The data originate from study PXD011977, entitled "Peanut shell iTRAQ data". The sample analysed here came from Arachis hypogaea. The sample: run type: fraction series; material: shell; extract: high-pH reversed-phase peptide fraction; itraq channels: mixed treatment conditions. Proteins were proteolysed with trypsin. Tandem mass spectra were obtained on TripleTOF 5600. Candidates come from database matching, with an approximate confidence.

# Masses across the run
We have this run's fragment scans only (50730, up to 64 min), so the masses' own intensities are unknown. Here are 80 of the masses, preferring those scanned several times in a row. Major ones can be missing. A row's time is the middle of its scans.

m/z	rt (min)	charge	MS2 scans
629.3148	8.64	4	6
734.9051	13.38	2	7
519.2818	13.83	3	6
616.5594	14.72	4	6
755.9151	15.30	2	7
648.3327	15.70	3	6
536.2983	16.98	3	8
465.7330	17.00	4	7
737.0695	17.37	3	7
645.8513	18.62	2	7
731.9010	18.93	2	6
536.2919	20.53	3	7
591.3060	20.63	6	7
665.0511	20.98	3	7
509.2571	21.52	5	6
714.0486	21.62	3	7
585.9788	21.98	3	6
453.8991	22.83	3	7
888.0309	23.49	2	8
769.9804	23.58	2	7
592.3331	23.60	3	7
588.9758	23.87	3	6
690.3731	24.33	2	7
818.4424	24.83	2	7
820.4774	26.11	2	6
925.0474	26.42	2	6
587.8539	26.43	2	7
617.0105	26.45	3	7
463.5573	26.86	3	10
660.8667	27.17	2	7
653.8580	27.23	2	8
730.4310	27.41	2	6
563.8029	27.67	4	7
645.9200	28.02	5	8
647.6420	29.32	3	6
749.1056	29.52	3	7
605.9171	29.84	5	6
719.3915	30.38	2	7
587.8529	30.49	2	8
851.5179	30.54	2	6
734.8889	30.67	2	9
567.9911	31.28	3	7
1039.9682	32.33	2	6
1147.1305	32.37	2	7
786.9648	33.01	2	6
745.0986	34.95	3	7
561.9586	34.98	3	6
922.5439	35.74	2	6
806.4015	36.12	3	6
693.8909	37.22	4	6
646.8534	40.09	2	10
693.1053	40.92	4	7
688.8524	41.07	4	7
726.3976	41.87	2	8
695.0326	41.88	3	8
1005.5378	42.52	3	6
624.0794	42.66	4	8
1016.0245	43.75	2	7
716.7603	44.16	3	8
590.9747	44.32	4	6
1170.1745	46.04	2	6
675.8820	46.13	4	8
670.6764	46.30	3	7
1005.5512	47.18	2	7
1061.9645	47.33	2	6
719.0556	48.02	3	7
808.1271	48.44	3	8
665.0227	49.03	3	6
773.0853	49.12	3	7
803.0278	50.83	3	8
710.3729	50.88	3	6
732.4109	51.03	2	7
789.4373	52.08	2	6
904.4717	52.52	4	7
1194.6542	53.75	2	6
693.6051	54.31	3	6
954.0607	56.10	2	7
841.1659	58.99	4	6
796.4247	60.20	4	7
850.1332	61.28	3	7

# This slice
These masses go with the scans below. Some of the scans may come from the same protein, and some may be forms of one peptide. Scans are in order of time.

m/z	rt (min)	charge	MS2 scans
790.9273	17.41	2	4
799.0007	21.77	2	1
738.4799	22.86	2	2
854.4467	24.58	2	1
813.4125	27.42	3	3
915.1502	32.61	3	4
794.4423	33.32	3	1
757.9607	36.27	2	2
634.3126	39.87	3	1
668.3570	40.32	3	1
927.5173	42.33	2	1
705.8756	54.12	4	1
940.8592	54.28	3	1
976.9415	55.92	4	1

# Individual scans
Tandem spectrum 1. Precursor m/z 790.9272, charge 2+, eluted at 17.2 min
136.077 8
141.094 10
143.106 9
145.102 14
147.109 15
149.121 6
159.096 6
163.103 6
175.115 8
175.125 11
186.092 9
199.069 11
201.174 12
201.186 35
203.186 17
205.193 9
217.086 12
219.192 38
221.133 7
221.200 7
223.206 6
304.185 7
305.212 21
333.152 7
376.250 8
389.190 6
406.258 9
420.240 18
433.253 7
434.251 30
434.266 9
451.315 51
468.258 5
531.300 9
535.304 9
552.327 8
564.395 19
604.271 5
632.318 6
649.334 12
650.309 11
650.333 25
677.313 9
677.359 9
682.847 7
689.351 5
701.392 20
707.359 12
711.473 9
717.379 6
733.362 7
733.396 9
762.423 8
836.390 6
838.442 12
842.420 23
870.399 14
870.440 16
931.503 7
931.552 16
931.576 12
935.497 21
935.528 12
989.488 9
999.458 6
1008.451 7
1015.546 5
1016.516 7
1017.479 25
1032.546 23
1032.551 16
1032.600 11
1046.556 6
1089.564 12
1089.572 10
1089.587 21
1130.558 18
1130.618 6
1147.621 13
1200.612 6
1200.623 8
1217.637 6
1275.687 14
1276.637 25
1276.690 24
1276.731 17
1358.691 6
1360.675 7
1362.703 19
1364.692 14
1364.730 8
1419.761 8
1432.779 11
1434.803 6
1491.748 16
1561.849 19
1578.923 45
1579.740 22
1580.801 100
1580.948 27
Plausible peptides: {"[iTRAQ8plex]-ETDGYFIK[iTRAQ8plex]": 0.99}
From: Glucose-1-phosphate adenylyltransferase (Ahy_B07g088868, A0A444YFQ5)
Fragment ions: y(1) 451.315, y(2) 564.395, y(3) 711.473, y(5) 931.552, y(7) 1147.621, b(1) 434.251, b(2) 535.304, b(3) 650.333, b(4) 707.359, b(5) 870.399, b(6) 1017.479, b(7) 1130.558, y(7)-NH3 1130.618, b(3)-H2O 632.318, b(4)-H2O 689.351, b(6)-H2O 999.458, a(1) 406.258, a(5) 842.420, a(6) 989.488, immonium Y 136.077, cleaved tag 305.212

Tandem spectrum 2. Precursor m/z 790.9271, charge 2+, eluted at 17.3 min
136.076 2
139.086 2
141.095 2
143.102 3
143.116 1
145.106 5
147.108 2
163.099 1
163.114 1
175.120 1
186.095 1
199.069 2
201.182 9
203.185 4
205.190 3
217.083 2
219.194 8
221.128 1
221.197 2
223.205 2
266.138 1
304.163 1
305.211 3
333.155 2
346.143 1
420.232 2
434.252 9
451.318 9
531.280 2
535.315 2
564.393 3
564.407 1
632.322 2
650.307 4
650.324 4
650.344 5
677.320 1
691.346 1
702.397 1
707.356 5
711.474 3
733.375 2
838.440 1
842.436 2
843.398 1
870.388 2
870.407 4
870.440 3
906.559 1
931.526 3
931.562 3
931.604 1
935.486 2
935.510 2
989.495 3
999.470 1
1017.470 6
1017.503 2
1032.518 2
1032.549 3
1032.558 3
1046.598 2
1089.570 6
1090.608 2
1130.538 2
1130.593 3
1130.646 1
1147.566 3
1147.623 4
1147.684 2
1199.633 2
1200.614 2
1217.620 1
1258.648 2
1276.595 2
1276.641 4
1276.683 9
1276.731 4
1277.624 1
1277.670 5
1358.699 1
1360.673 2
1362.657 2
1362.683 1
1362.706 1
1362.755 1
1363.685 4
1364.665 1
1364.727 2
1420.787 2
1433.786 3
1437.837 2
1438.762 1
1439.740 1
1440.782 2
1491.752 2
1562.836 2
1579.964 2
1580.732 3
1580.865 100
The same precursor as scan 1 and at about the same time. The peaks in common include that scan's b(4), b(5), b(6), y(1), y(2), y(3), y(5) and y(7).
Plausible peptides: {"[iTRAQ8plex]-ETDGYFIK[iTRAQ8plex]": 0.99}
From: Glucose-1-phosphate adenylyltransferase (Ahy_B07g088868, A0A444YFQ5)
Fragment ions: y(1) 451.318, y(2) 564.407, y(3) 711.474, y(5) 931.562, y(6) 1046.598, y(7) 1147.623, b(1) 434.252, b(3) 650.324, b(4) 707.356, b(5) 870.407, b(6) 1017.470, y(7)-NH3 1130.593, b(3)-H2O 632.322, b(6)-H2O 999.470, immonium Y 136.076, cleaved tag 305.211

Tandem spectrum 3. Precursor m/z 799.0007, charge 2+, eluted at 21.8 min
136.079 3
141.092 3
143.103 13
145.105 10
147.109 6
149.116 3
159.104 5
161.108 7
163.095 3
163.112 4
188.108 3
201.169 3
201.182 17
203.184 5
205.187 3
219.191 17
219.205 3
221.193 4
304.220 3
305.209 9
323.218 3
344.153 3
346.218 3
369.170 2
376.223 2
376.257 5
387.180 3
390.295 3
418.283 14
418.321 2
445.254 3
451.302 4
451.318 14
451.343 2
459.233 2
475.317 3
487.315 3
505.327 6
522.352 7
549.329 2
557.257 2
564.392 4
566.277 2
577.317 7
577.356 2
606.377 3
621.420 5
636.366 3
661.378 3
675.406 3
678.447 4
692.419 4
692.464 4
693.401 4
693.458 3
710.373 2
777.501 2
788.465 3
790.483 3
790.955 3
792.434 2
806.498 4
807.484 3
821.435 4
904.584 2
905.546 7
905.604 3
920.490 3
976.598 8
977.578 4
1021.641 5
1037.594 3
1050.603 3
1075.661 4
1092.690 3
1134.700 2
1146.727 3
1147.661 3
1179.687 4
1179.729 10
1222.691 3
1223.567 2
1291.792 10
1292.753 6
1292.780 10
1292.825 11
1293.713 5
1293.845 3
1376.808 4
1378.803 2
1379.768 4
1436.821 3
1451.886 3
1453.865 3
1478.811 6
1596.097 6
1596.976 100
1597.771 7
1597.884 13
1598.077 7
Plausible peptides: {"[iTRAQ8plex]-ISTSLVAVAK[iTRAQ8plex]": 0.99}
From: Dynamin-related protein 3A (Ahy_B10g101201, A0A444WZ08)
Fragment ions: y(1) 451.318, y(2) 522.352, y(3) 621.420, y(4) 692.464, y(8) 1092.690, y(9) 1179.729, b(2) 505.327, b(3) 606.377, b(4) 693.401, b(5) 806.498, b(6) 905.546, b(7) 976.598, b(8) 1075.661, b(2)-H2O 487.315, b(4)-H2O 675.406, a(1) 390.295, precursor-NH3²⁺ 790.483

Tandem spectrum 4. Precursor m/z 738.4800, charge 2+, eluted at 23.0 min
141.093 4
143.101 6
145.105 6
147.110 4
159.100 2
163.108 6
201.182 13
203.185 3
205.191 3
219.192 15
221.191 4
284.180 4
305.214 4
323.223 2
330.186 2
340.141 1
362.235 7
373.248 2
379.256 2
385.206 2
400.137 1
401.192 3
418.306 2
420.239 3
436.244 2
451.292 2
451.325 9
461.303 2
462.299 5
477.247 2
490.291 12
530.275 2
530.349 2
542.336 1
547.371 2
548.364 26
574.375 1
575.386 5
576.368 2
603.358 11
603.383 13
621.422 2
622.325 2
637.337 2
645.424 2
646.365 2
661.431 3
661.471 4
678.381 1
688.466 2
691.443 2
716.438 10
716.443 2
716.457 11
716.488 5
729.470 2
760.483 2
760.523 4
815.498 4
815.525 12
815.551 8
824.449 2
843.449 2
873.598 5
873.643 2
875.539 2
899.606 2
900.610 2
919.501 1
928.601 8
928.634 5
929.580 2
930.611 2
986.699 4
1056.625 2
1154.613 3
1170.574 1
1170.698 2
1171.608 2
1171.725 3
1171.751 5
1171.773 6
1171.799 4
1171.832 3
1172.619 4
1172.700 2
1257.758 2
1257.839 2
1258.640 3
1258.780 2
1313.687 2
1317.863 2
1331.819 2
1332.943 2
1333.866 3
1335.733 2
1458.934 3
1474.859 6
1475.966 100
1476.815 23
Plausible peptides: {"[iTRAQ8plex]-GQLIVLPK[iTRAQ8plex]": 0.99}
From: Eukaryotic translation initiation factor 3 subunit K (Ahy_A01g001759, A0A445EPC0)
Fragment ions: y(1) 451.325, y(2) 548.364, y(4) 760.523, y(5) 873.598, y(6) 986.699, b(1) 362.235, b(2) 490.291, b(3) 603.383, b(4) 716.457, b(5) 815.525, b(6) 928.601, a(2) 462.299, a(3) 575.386, a(4) 688.466, a(6) 900.610, precursor 1475.966, cleaved tag 305.214

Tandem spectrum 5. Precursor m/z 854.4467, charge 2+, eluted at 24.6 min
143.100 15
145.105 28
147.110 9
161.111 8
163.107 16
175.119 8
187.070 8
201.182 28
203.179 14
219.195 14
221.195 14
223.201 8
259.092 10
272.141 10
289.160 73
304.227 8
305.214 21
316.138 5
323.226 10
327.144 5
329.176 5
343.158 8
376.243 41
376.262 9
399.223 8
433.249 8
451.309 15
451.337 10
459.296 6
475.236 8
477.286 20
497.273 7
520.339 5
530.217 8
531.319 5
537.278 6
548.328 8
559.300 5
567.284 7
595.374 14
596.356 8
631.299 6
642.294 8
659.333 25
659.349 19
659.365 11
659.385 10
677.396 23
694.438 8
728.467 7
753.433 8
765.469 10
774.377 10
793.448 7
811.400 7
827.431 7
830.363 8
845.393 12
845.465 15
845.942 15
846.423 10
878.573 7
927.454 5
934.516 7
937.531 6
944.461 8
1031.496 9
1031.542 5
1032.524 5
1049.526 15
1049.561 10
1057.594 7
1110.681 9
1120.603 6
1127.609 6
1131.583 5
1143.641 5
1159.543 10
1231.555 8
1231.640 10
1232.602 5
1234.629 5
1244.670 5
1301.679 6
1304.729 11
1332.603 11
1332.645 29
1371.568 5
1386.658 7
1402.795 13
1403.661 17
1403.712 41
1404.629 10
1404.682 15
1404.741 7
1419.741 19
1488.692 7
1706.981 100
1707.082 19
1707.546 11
Plausible peptides: {"[iTRAQ8plex]-ATAESVADAIADNR": 0.99}
From: AtTam37 zinc finger domain-containing protein (Ahy_B08g092584, A0A444Y473)
Fragment ions: y(1) 175.119, y(2) 289.160, y(6) 659.349, y(7) 774.377, y(9) 944.461, y(10) 1031.496, y(13) 1332.645, b(1) 376.243, b(3) 548.328, b(7) 934.516, b(8) 1049.526, b(12) 1419.741, y(2)-NH3 272.141, y(9)-NH3 927.454, b(2)-H2O 459.296, b(4)-H2O 659.365, b(6)-H2O 845.465, b(8)-H2O 1031.542, a(3) 520.339, precursor-NH3²⁺ 845.942, cleaved tag 305.214

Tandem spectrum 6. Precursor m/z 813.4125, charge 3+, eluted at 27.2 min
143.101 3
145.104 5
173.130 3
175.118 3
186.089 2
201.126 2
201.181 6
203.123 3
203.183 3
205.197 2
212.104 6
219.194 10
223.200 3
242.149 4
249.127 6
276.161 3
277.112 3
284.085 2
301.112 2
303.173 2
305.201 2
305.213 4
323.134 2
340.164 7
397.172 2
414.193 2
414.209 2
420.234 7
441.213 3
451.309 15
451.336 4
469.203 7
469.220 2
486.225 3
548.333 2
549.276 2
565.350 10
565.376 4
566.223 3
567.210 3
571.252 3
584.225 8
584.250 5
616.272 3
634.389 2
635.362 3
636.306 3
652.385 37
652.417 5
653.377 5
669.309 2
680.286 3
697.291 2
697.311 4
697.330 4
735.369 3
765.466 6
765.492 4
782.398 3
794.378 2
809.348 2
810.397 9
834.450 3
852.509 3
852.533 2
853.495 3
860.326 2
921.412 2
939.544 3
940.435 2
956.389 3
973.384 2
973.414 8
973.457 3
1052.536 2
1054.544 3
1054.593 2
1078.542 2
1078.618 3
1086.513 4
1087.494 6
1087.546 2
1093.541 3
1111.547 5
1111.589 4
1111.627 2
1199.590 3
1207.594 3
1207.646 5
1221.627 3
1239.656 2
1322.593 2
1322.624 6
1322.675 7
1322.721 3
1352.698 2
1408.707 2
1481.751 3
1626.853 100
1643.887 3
Plausible peptides: {"FEPNQEDLILQGDSSISNK[iTRAQ8plex]": 0.99}
From: Legume lectin domain-containing protein (Ahy_A07g036498, A0A445CGD5)
Fragment ions: y(1) 451.309, y(3) 652.385, y(4) 765.466, y(5) 852.509, y(6) 939.544, y(8) 1111.589, y(9) 1239.656, b(5) 616.272, b(7) 860.326, b(8) 973.414, b(9) 1086.513, b(10) 1199.590, y(2)-NH3 548.333, y(3)-H2O 634.389, y(3)-NH3 635.362, y(9)-H2O 1221.627, b(8)-NH3 956.389, a(2) 249.127, internal QGD 301.112, internal PNQ 340.164, internal EPNQ 469.203, internal PNQEDL 697.311, cleaved tag 305.213

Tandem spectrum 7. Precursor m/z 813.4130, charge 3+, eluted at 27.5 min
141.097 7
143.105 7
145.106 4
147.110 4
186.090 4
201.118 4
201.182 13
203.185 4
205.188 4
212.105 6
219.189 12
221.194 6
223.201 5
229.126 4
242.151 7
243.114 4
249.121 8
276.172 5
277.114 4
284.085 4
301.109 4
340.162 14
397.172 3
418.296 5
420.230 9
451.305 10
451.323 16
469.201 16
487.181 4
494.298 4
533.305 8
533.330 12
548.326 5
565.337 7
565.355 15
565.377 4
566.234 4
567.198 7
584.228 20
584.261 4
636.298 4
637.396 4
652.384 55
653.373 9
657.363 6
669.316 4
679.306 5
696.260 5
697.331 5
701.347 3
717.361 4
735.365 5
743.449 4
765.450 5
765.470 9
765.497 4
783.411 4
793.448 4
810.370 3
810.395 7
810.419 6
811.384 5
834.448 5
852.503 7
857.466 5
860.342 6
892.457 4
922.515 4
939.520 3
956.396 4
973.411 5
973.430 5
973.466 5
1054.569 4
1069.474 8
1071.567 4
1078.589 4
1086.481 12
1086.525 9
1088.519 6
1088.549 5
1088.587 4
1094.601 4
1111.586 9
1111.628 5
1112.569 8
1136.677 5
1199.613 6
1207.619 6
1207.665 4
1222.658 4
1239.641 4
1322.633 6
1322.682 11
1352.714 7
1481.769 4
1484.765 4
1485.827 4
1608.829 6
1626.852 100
Same precursor as scan 6 and at about the same time. Shared peaks include scan 6's b(8), b(9), b(10), y(3), y(4), y(5), y(8) and y(9).
Plausible peptides: {"FEPNQEDLILQGDSSISNK[iTRAQ8plex]": 0.99}
From: Legume lectin domain-containing protein (Ahy_A07g036498, A0A445CGD5)
Fragment ions: y(1) 451.323, y(2) 565.355, y(3) 652.384, y(4) 765.470, y(5) 852.503, y(7) 1054.569, y(8) 1111.586, y(9) 1239.641, y(10) 1352.714, b(2) 277.114, b(7) 860.342, b(8) 973.430, b(9) 1086.525, b(10) 1199.613, y(2)-NH3 548.326, y(6)-NH3 922.515, b(8)-NH3 956.396, b(9)-NH3 1069.474, a(2) 249.121, internal PNQ 340.162, internal EPNQ 469.201, internal PNQED 584.228

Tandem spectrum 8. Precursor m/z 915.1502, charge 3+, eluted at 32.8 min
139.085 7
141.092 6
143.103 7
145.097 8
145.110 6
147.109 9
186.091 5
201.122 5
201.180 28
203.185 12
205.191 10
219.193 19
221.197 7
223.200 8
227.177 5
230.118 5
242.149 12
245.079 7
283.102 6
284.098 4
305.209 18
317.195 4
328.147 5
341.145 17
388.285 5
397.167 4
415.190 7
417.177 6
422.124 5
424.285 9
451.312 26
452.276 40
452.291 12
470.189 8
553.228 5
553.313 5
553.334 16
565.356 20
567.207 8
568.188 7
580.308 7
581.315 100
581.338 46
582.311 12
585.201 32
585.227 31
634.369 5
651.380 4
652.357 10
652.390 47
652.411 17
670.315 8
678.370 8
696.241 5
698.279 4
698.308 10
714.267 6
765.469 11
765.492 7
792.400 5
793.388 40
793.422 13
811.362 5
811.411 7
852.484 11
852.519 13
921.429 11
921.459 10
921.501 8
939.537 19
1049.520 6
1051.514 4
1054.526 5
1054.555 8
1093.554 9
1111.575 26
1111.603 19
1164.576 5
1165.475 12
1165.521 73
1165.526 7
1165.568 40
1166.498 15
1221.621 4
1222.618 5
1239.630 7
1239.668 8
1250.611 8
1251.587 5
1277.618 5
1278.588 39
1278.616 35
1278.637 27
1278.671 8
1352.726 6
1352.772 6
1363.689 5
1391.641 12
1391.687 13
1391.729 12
Compared with scan 7, the neutral mass is about 305.21 Da heavier. Recurring here: that scan's y(2), y(3), y(4), y(5), y(7), y(8), y(9) and y(10). Moved by the same mass: scan 7's b(8) to 1278.616.
Plausible peptides: {"[iTRAQ8plex]-FEPN[Deamidated]QEDLILQGDSSISNK[iTRAQ8plex]": 0.95}
From: Legume lectin domain-containing protein (Ahy_A07g036498, A0A445CGD5)
Fragment ions: y(1) 451.312, y(2) 565.356, y(3) 652.390, y(4) 765.469, y(5) 852.519, y(6) 939.537, y(7) 1054.555, y(8) 1111.603, y(9) 1239.630, y(10) 1352.726, b(1) 452.276, b(2) 581.315, b(3) 678.370, b(4) 793.388, b(5) 921.459, b(7) 1165.526, b(8) 1278.616, b(9) 1391.687, y(3)-H2O 634.369, y(8)-H2O 1093.554, y(9)-H2O 1221.621, y(9)-NH3 1222.618, a(1) 424.285, a(2) 553.334, a(8) 1250.611, a(9) 1363.689, internal PN[Deamidated]Q 341.145, cleaved tag 305.209

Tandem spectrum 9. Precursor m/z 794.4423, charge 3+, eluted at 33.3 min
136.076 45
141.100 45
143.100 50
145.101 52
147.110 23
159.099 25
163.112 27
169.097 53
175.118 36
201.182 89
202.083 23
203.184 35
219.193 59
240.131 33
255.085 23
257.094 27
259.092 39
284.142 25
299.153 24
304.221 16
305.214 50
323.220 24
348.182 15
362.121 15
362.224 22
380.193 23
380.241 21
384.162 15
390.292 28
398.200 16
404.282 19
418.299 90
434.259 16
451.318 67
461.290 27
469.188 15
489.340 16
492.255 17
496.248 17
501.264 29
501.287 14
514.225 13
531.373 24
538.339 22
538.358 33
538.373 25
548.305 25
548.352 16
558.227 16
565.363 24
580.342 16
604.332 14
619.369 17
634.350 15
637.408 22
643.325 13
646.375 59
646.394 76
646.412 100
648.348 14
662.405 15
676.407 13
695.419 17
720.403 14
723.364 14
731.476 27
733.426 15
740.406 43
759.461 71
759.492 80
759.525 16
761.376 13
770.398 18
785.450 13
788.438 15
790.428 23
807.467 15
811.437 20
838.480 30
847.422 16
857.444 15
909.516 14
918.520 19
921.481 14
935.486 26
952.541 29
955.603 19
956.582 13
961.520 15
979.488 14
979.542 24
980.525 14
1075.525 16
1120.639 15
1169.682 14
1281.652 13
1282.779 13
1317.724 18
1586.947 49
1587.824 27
Plausible peptides: {"[iTRAQ8plex]-LIDIPVSNC[Carbamidomethyl]LNSNVSK[iTRAQ8plex]": 0.99}
From: Glucose-1-phosphate adenylyltransferase (Ahy_B07g088868, A0A444YFQ5)
Fragment ions: y(1) 451.318, y(2) 538.358, y(3) 637.408, y(5) 838.480, y(6) 952.541, b(1) 418.299, b(2) 531.373, b(3) 646.412, b(4) 759.492, b(6) 955.603, y(8)-H2O²⁺ 604.332, precursor-H2O³⁺ 788.438, cleaved tag 305.214

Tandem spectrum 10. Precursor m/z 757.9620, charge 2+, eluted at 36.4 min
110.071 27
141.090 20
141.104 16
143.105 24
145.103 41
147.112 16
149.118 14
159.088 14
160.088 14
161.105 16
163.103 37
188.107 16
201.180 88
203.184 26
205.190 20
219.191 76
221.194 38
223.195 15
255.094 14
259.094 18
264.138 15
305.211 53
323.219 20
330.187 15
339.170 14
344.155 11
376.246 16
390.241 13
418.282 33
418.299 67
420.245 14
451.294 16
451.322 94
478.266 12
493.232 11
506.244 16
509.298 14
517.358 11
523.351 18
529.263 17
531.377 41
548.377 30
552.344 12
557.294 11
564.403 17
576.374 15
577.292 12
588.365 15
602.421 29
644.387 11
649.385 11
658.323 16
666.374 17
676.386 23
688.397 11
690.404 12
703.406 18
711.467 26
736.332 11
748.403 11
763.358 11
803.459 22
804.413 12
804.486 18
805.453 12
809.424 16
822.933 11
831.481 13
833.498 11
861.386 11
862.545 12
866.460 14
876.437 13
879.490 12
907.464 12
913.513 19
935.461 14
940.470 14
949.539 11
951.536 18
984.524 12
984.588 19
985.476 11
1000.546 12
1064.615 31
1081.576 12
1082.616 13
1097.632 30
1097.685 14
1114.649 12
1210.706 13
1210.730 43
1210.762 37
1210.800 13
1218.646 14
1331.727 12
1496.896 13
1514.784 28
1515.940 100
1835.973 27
Plausible peptides: {"[iTRAQ8plex]-LLASDFLK[iTRAQ8plex]": 0.55}
From: DNA replication licensing factor MCM7 (Ahy_A06g027112, A0A445CMT0), if the peptide is right
Fragment ions: y(1) 451.322, y(2) 564.403, y(3) 711.467, y(5) 913.513, y(7) 1097.632, b(1) 418.299, b(2) 531.377, b(3) 602.421, b(5) 804.486, b(6) 951.536, b(7) 1064.615, cleaved tag 305.211

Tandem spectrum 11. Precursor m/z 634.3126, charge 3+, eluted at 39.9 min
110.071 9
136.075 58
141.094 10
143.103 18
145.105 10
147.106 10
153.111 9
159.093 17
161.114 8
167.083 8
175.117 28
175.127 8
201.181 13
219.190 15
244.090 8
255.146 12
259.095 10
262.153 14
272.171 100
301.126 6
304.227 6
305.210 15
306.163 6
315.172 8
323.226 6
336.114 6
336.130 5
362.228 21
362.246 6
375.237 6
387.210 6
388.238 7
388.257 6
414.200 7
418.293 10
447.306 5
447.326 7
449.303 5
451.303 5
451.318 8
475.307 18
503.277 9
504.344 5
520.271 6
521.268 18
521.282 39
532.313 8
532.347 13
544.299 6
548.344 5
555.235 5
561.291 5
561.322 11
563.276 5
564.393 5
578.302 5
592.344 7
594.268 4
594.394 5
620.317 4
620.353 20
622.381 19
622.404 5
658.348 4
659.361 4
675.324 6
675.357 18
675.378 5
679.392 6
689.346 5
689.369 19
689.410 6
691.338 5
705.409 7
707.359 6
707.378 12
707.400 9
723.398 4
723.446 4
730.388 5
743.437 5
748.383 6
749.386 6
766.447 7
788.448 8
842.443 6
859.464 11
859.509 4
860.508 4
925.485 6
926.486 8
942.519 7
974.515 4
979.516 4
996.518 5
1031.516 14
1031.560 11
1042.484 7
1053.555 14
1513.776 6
Plausible peptides: {"[iTRAQ8plex]-TDVSYGDALNWISR": 0.99}
From: DNA replication licensing factor MCM7 (Ahy_A06g027112, A0A445CMT0)
Fragment ions: y(1) 175.117, y(2) 262.153, y(3) 375.237, y(4) 561.322, y(5) 675.357, y(6) 788.448, y(7) 859.464, y(8) 974.515, y(9) 1031.516, b(2) 521.282, b(3) 620.353, b(4) 707.378, b(7) 1042.484, y(7)-NH3 842.443, b(2)-H2O 503.277, b(4)-H2O 689.369, a(4) 679.392, internal GDA 244.090, internal DALN 414.200, immonium Y 136.075, immonium W 159.093, cleaved tag 305.210

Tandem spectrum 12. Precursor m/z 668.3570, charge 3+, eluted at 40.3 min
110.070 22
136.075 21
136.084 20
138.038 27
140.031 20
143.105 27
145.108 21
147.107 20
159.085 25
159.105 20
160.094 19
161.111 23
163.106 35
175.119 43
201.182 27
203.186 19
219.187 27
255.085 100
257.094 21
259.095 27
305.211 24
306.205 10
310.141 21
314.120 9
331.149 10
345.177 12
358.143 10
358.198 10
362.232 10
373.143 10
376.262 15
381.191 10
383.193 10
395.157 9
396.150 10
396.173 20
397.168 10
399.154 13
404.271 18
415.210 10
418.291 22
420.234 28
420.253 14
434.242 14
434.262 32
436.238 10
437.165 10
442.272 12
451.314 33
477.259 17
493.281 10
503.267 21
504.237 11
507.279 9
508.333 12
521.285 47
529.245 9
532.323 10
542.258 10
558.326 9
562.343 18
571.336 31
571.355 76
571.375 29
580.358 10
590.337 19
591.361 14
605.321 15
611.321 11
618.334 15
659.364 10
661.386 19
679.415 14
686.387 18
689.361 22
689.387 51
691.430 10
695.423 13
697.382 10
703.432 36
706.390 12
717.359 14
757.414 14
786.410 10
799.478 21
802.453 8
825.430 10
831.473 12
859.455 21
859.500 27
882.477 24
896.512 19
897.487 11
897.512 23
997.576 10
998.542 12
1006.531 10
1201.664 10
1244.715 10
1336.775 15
Plausible peptides: {"[iTRAQ8plex]-ESPALGFTPLDPSVLR": 0.99}
From: DNA replication licensing factor MCM7 (Ahy_A06g027112, A0A445CMT0)
Fragment ions: y(1) 175.119, y(5) 571.355, y(6) 686.387, y(7) 799.478, y(8) 896.512, y(9) 997.576, y(11) 1201.664, b(1) 434.262, b(2) 521.285, b(3) 618.334, b(4) 689.387, b(5) 802.453, b(6) 859.500, b(2)-H2O 503.267, a(3) 590.337, a(4) 661.386

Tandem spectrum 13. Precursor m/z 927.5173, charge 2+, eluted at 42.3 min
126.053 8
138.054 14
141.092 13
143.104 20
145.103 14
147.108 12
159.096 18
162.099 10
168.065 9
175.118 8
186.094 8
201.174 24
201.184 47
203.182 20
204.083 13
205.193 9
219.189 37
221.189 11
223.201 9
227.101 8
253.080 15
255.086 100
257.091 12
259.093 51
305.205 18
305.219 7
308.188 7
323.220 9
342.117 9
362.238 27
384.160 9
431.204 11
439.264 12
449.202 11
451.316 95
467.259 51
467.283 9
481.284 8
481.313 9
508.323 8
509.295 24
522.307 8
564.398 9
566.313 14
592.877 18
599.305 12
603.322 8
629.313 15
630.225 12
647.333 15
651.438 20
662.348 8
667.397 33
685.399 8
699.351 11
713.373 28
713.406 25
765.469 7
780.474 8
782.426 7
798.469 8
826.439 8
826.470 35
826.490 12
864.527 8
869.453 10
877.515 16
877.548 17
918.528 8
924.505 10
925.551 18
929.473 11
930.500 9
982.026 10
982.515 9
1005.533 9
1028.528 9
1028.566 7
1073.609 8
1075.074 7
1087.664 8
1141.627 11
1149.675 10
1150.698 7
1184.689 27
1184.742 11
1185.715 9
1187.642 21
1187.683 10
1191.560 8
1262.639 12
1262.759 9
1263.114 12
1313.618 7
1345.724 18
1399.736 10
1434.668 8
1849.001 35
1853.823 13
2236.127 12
Plausible peptides: {"[iTRAQ8plex]-GFGFIVFDSEK[iTRAQ8plex]": 0.99}
From: RRM domain-containing protein (Ahy_A03g015604, A0A445E108)
Fragment ions: y(1) 451.316, y(3) 667.397, y(4) 782.426, y(5) 929.473, y(6) 1028.566, y(7) 1141.627, y(9) 1345.724, b(1) 362.238, b(2) 509.295, b(3) 566.313, b(4) 713.406, b(5) 826.470, b(6) 925.551, b(8) 1187.642, a(2) 481.313, a(4) 685.399, precursor-H2O²⁺ 918.528, internal VFDS 449.202

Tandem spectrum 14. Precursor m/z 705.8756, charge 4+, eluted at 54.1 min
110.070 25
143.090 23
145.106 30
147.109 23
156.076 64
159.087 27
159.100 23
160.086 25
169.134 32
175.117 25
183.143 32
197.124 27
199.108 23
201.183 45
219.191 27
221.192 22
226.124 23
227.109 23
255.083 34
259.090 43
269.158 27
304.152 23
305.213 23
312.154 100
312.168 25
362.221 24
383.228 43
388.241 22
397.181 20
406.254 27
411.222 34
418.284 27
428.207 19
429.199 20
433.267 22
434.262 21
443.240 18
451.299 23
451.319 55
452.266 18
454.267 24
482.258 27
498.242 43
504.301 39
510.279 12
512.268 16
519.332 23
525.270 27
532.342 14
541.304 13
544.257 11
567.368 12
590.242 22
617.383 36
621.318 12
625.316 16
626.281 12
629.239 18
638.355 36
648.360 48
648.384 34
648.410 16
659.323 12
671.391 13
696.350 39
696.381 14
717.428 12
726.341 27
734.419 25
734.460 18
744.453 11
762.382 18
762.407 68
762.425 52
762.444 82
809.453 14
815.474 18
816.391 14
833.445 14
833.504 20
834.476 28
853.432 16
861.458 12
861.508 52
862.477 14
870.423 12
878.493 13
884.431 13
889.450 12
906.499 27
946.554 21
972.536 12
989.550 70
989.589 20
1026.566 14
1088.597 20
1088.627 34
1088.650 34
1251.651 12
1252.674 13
Plausible peptides: {"[iTRAQ8plex]-TLENVQVPVDVAPTFPIANEILH": 0.99}
From: Nudix hydrolase 3 (Ahy_B04g068966, A0A444ZBA7)
Fragment ions: y(1) 156.076, y(2) 269.158, y(5) 625.316, y(6) 696.381, y(7) 809.453, y(8) 906.499, y(11) 1251.651, b(1) 406.254, b(2) 519.332, b(3) 648.384, b(4) 762.425, b(5) 861.508, b(6) 989.550, b(7) 1088.627, b(6)-NH3 972.536, a(5) 833.504, immonium H 110.070, cleaved tag 305.213

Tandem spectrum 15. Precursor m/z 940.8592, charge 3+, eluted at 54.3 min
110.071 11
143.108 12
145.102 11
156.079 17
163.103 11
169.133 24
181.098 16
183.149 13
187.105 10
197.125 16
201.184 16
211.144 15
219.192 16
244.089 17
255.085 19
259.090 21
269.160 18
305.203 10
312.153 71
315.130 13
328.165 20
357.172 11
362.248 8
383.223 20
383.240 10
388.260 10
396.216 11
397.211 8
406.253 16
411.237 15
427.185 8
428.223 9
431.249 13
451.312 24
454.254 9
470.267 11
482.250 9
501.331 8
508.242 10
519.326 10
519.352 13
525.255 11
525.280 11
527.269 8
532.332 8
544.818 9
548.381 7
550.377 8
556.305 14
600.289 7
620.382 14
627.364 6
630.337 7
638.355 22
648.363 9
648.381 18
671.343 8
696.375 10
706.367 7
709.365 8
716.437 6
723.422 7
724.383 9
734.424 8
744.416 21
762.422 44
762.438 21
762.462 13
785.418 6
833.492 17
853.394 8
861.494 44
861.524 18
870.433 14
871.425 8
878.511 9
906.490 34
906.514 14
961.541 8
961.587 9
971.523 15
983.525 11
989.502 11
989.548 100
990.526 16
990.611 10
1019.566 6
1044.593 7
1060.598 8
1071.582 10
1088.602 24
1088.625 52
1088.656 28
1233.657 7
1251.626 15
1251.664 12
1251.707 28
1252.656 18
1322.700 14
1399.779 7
The same neutral mass as scan 14, in a different charge state and at about the same time. The peaks in common include that scan's b(5), b(6), b(7), y(1), y(2), y(6), y(8) and y(11).
Plausible peptides: {"[iTRAQ8plex]-TLENVQVPVDVAPTFPIANEILH": 0.99}
From: Nudix hydrolase 3 (Ahy_B04g068966, A0A444ZBA7)
Fragment ions: y(1) 156.079, y(2) 269.160, y(6) 696.375, y(8) 906.514, y(11) 1251.664, y(12) 1322.700, b(1) 406.253, b(2) 519.352, b(3) 648.381, b(4) 762.422, b(5) 861.494, b(6) 989.548, b(7) 1088.625, b(10) 1399.779, y(11)-H2O 1233.657, y(18)-H2O²⁺ 971.523, b(2)-H2O 501.331, b(4)-H2O 744.416, b(7)-NH3 1071.582, a(3) 620.382, internal PVD 312.153, internal ANE 315.130, immonium H 110.071

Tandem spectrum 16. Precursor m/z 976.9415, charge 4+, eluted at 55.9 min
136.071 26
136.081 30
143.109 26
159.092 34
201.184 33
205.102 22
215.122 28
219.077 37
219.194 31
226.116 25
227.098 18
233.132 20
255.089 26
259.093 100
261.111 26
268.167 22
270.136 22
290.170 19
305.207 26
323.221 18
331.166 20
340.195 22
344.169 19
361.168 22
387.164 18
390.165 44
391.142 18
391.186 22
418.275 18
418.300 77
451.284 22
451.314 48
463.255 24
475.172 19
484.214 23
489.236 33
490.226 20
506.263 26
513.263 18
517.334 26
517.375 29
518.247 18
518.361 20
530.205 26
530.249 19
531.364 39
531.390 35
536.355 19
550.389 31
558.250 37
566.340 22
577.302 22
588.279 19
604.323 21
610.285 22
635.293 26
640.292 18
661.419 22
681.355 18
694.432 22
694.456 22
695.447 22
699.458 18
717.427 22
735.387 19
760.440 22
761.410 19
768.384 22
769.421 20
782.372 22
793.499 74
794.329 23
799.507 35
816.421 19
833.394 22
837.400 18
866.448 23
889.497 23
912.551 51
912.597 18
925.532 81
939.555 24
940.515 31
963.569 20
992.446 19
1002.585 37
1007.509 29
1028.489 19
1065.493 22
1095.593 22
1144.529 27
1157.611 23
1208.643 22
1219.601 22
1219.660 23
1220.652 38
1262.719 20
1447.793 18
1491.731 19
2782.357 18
Plausible peptides: none found

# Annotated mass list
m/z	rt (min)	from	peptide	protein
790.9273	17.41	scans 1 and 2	[iTRAQ8plex]-ETDGYFIK[iTRAQ8plex]	Glucose-1-phosphate adenylyltransferase (A0A444YFQ5)
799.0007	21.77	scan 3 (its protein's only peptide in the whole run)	[iTRAQ8plex]-ISTSLVAVAK[iTRAQ8plex]	Dynamin-related protein 3A (A0A444WZ08) (rests on one peptide)
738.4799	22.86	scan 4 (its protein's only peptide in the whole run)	[iTRAQ8plex]-GQLIVLPK[iTRAQ8plex]	Eukaryotic translation initiation factor 3 subunit K (A0A445EPC0) (rests on one peptide)
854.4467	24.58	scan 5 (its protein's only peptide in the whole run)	[iTRAQ8plex]-ATAESVADAIADNR	AtTam37 zinc finger domain-containing protein (A0A444Y473) (rests on one peptide)
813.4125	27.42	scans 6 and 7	FEPNQEDLILQGDSSISNK[iTRAQ8plex]	Legume lectin domain-containing protein (A0A445CGD5)
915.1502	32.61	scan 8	[iTRAQ8plex]-FEPN[Deamidated]QEDLILQGDSSISNK[iTRAQ8plex]	Legume lectin domain-containing protein (A0A445CGD5)
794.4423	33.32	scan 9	[iTRAQ8plex]-LIDIPVSNC[Carbamidomethyl]LNSNVSK[iTRAQ8plex]	Glucose-1-phosphate adenylyltransferase (A0A444YFQ5)
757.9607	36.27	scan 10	[iTRAQ8plex]-LLASDFLK[iTRAQ8plex] (uncertain)	DNA replication licensing factor MCM7 (A0A445CMT0), if the peptide is right
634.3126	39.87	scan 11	[iTRAQ8plex]-TDVSYGDALNWISR	DNA replication licensing factor MCM7 (A0A445CMT0)
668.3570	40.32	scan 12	[iTRAQ8plex]-ESPALGFTPLDPSVLR	DNA replication licensing factor MCM7 (A0A445CMT0)
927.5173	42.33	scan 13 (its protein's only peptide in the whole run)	[iTRAQ8plex]-GFGFIVFDSEK[iTRAQ8plex]	RRM domain-containing protein (A0A445E108) (rests on one peptide)
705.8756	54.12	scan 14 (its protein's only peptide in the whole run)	[iTRAQ8plex]-TLENVQVPVDVAPTFPIANEILH	Nudix hydrolase 3 (A0A444ZBA7) (rests on one peptide)
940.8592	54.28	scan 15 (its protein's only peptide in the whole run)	[iTRAQ8plex]-TLENVQVPVDVAPTFPIANEILH	Nudix hydrolase 3 (A0A444ZBA7) (rests on one peptide)
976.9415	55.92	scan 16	unlabelled	-

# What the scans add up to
- Scans 1, 2 and 9: 2 peptides of Glucose-1-phosphate adenylyltransferase (Ahy_B07g088868, A0A444YFQ5). These scans cover residues 124-139 and 496-503 of its 521 residues.
- Scans 11 and 12: 2 peptides of DNA replication licensing factor MCM7 (Ahy_A06g027112, A0A445CMT0). These scans cover residues 1135-1150 and 1265-1278 of its 1312 residues. Scan 10 may belong here too.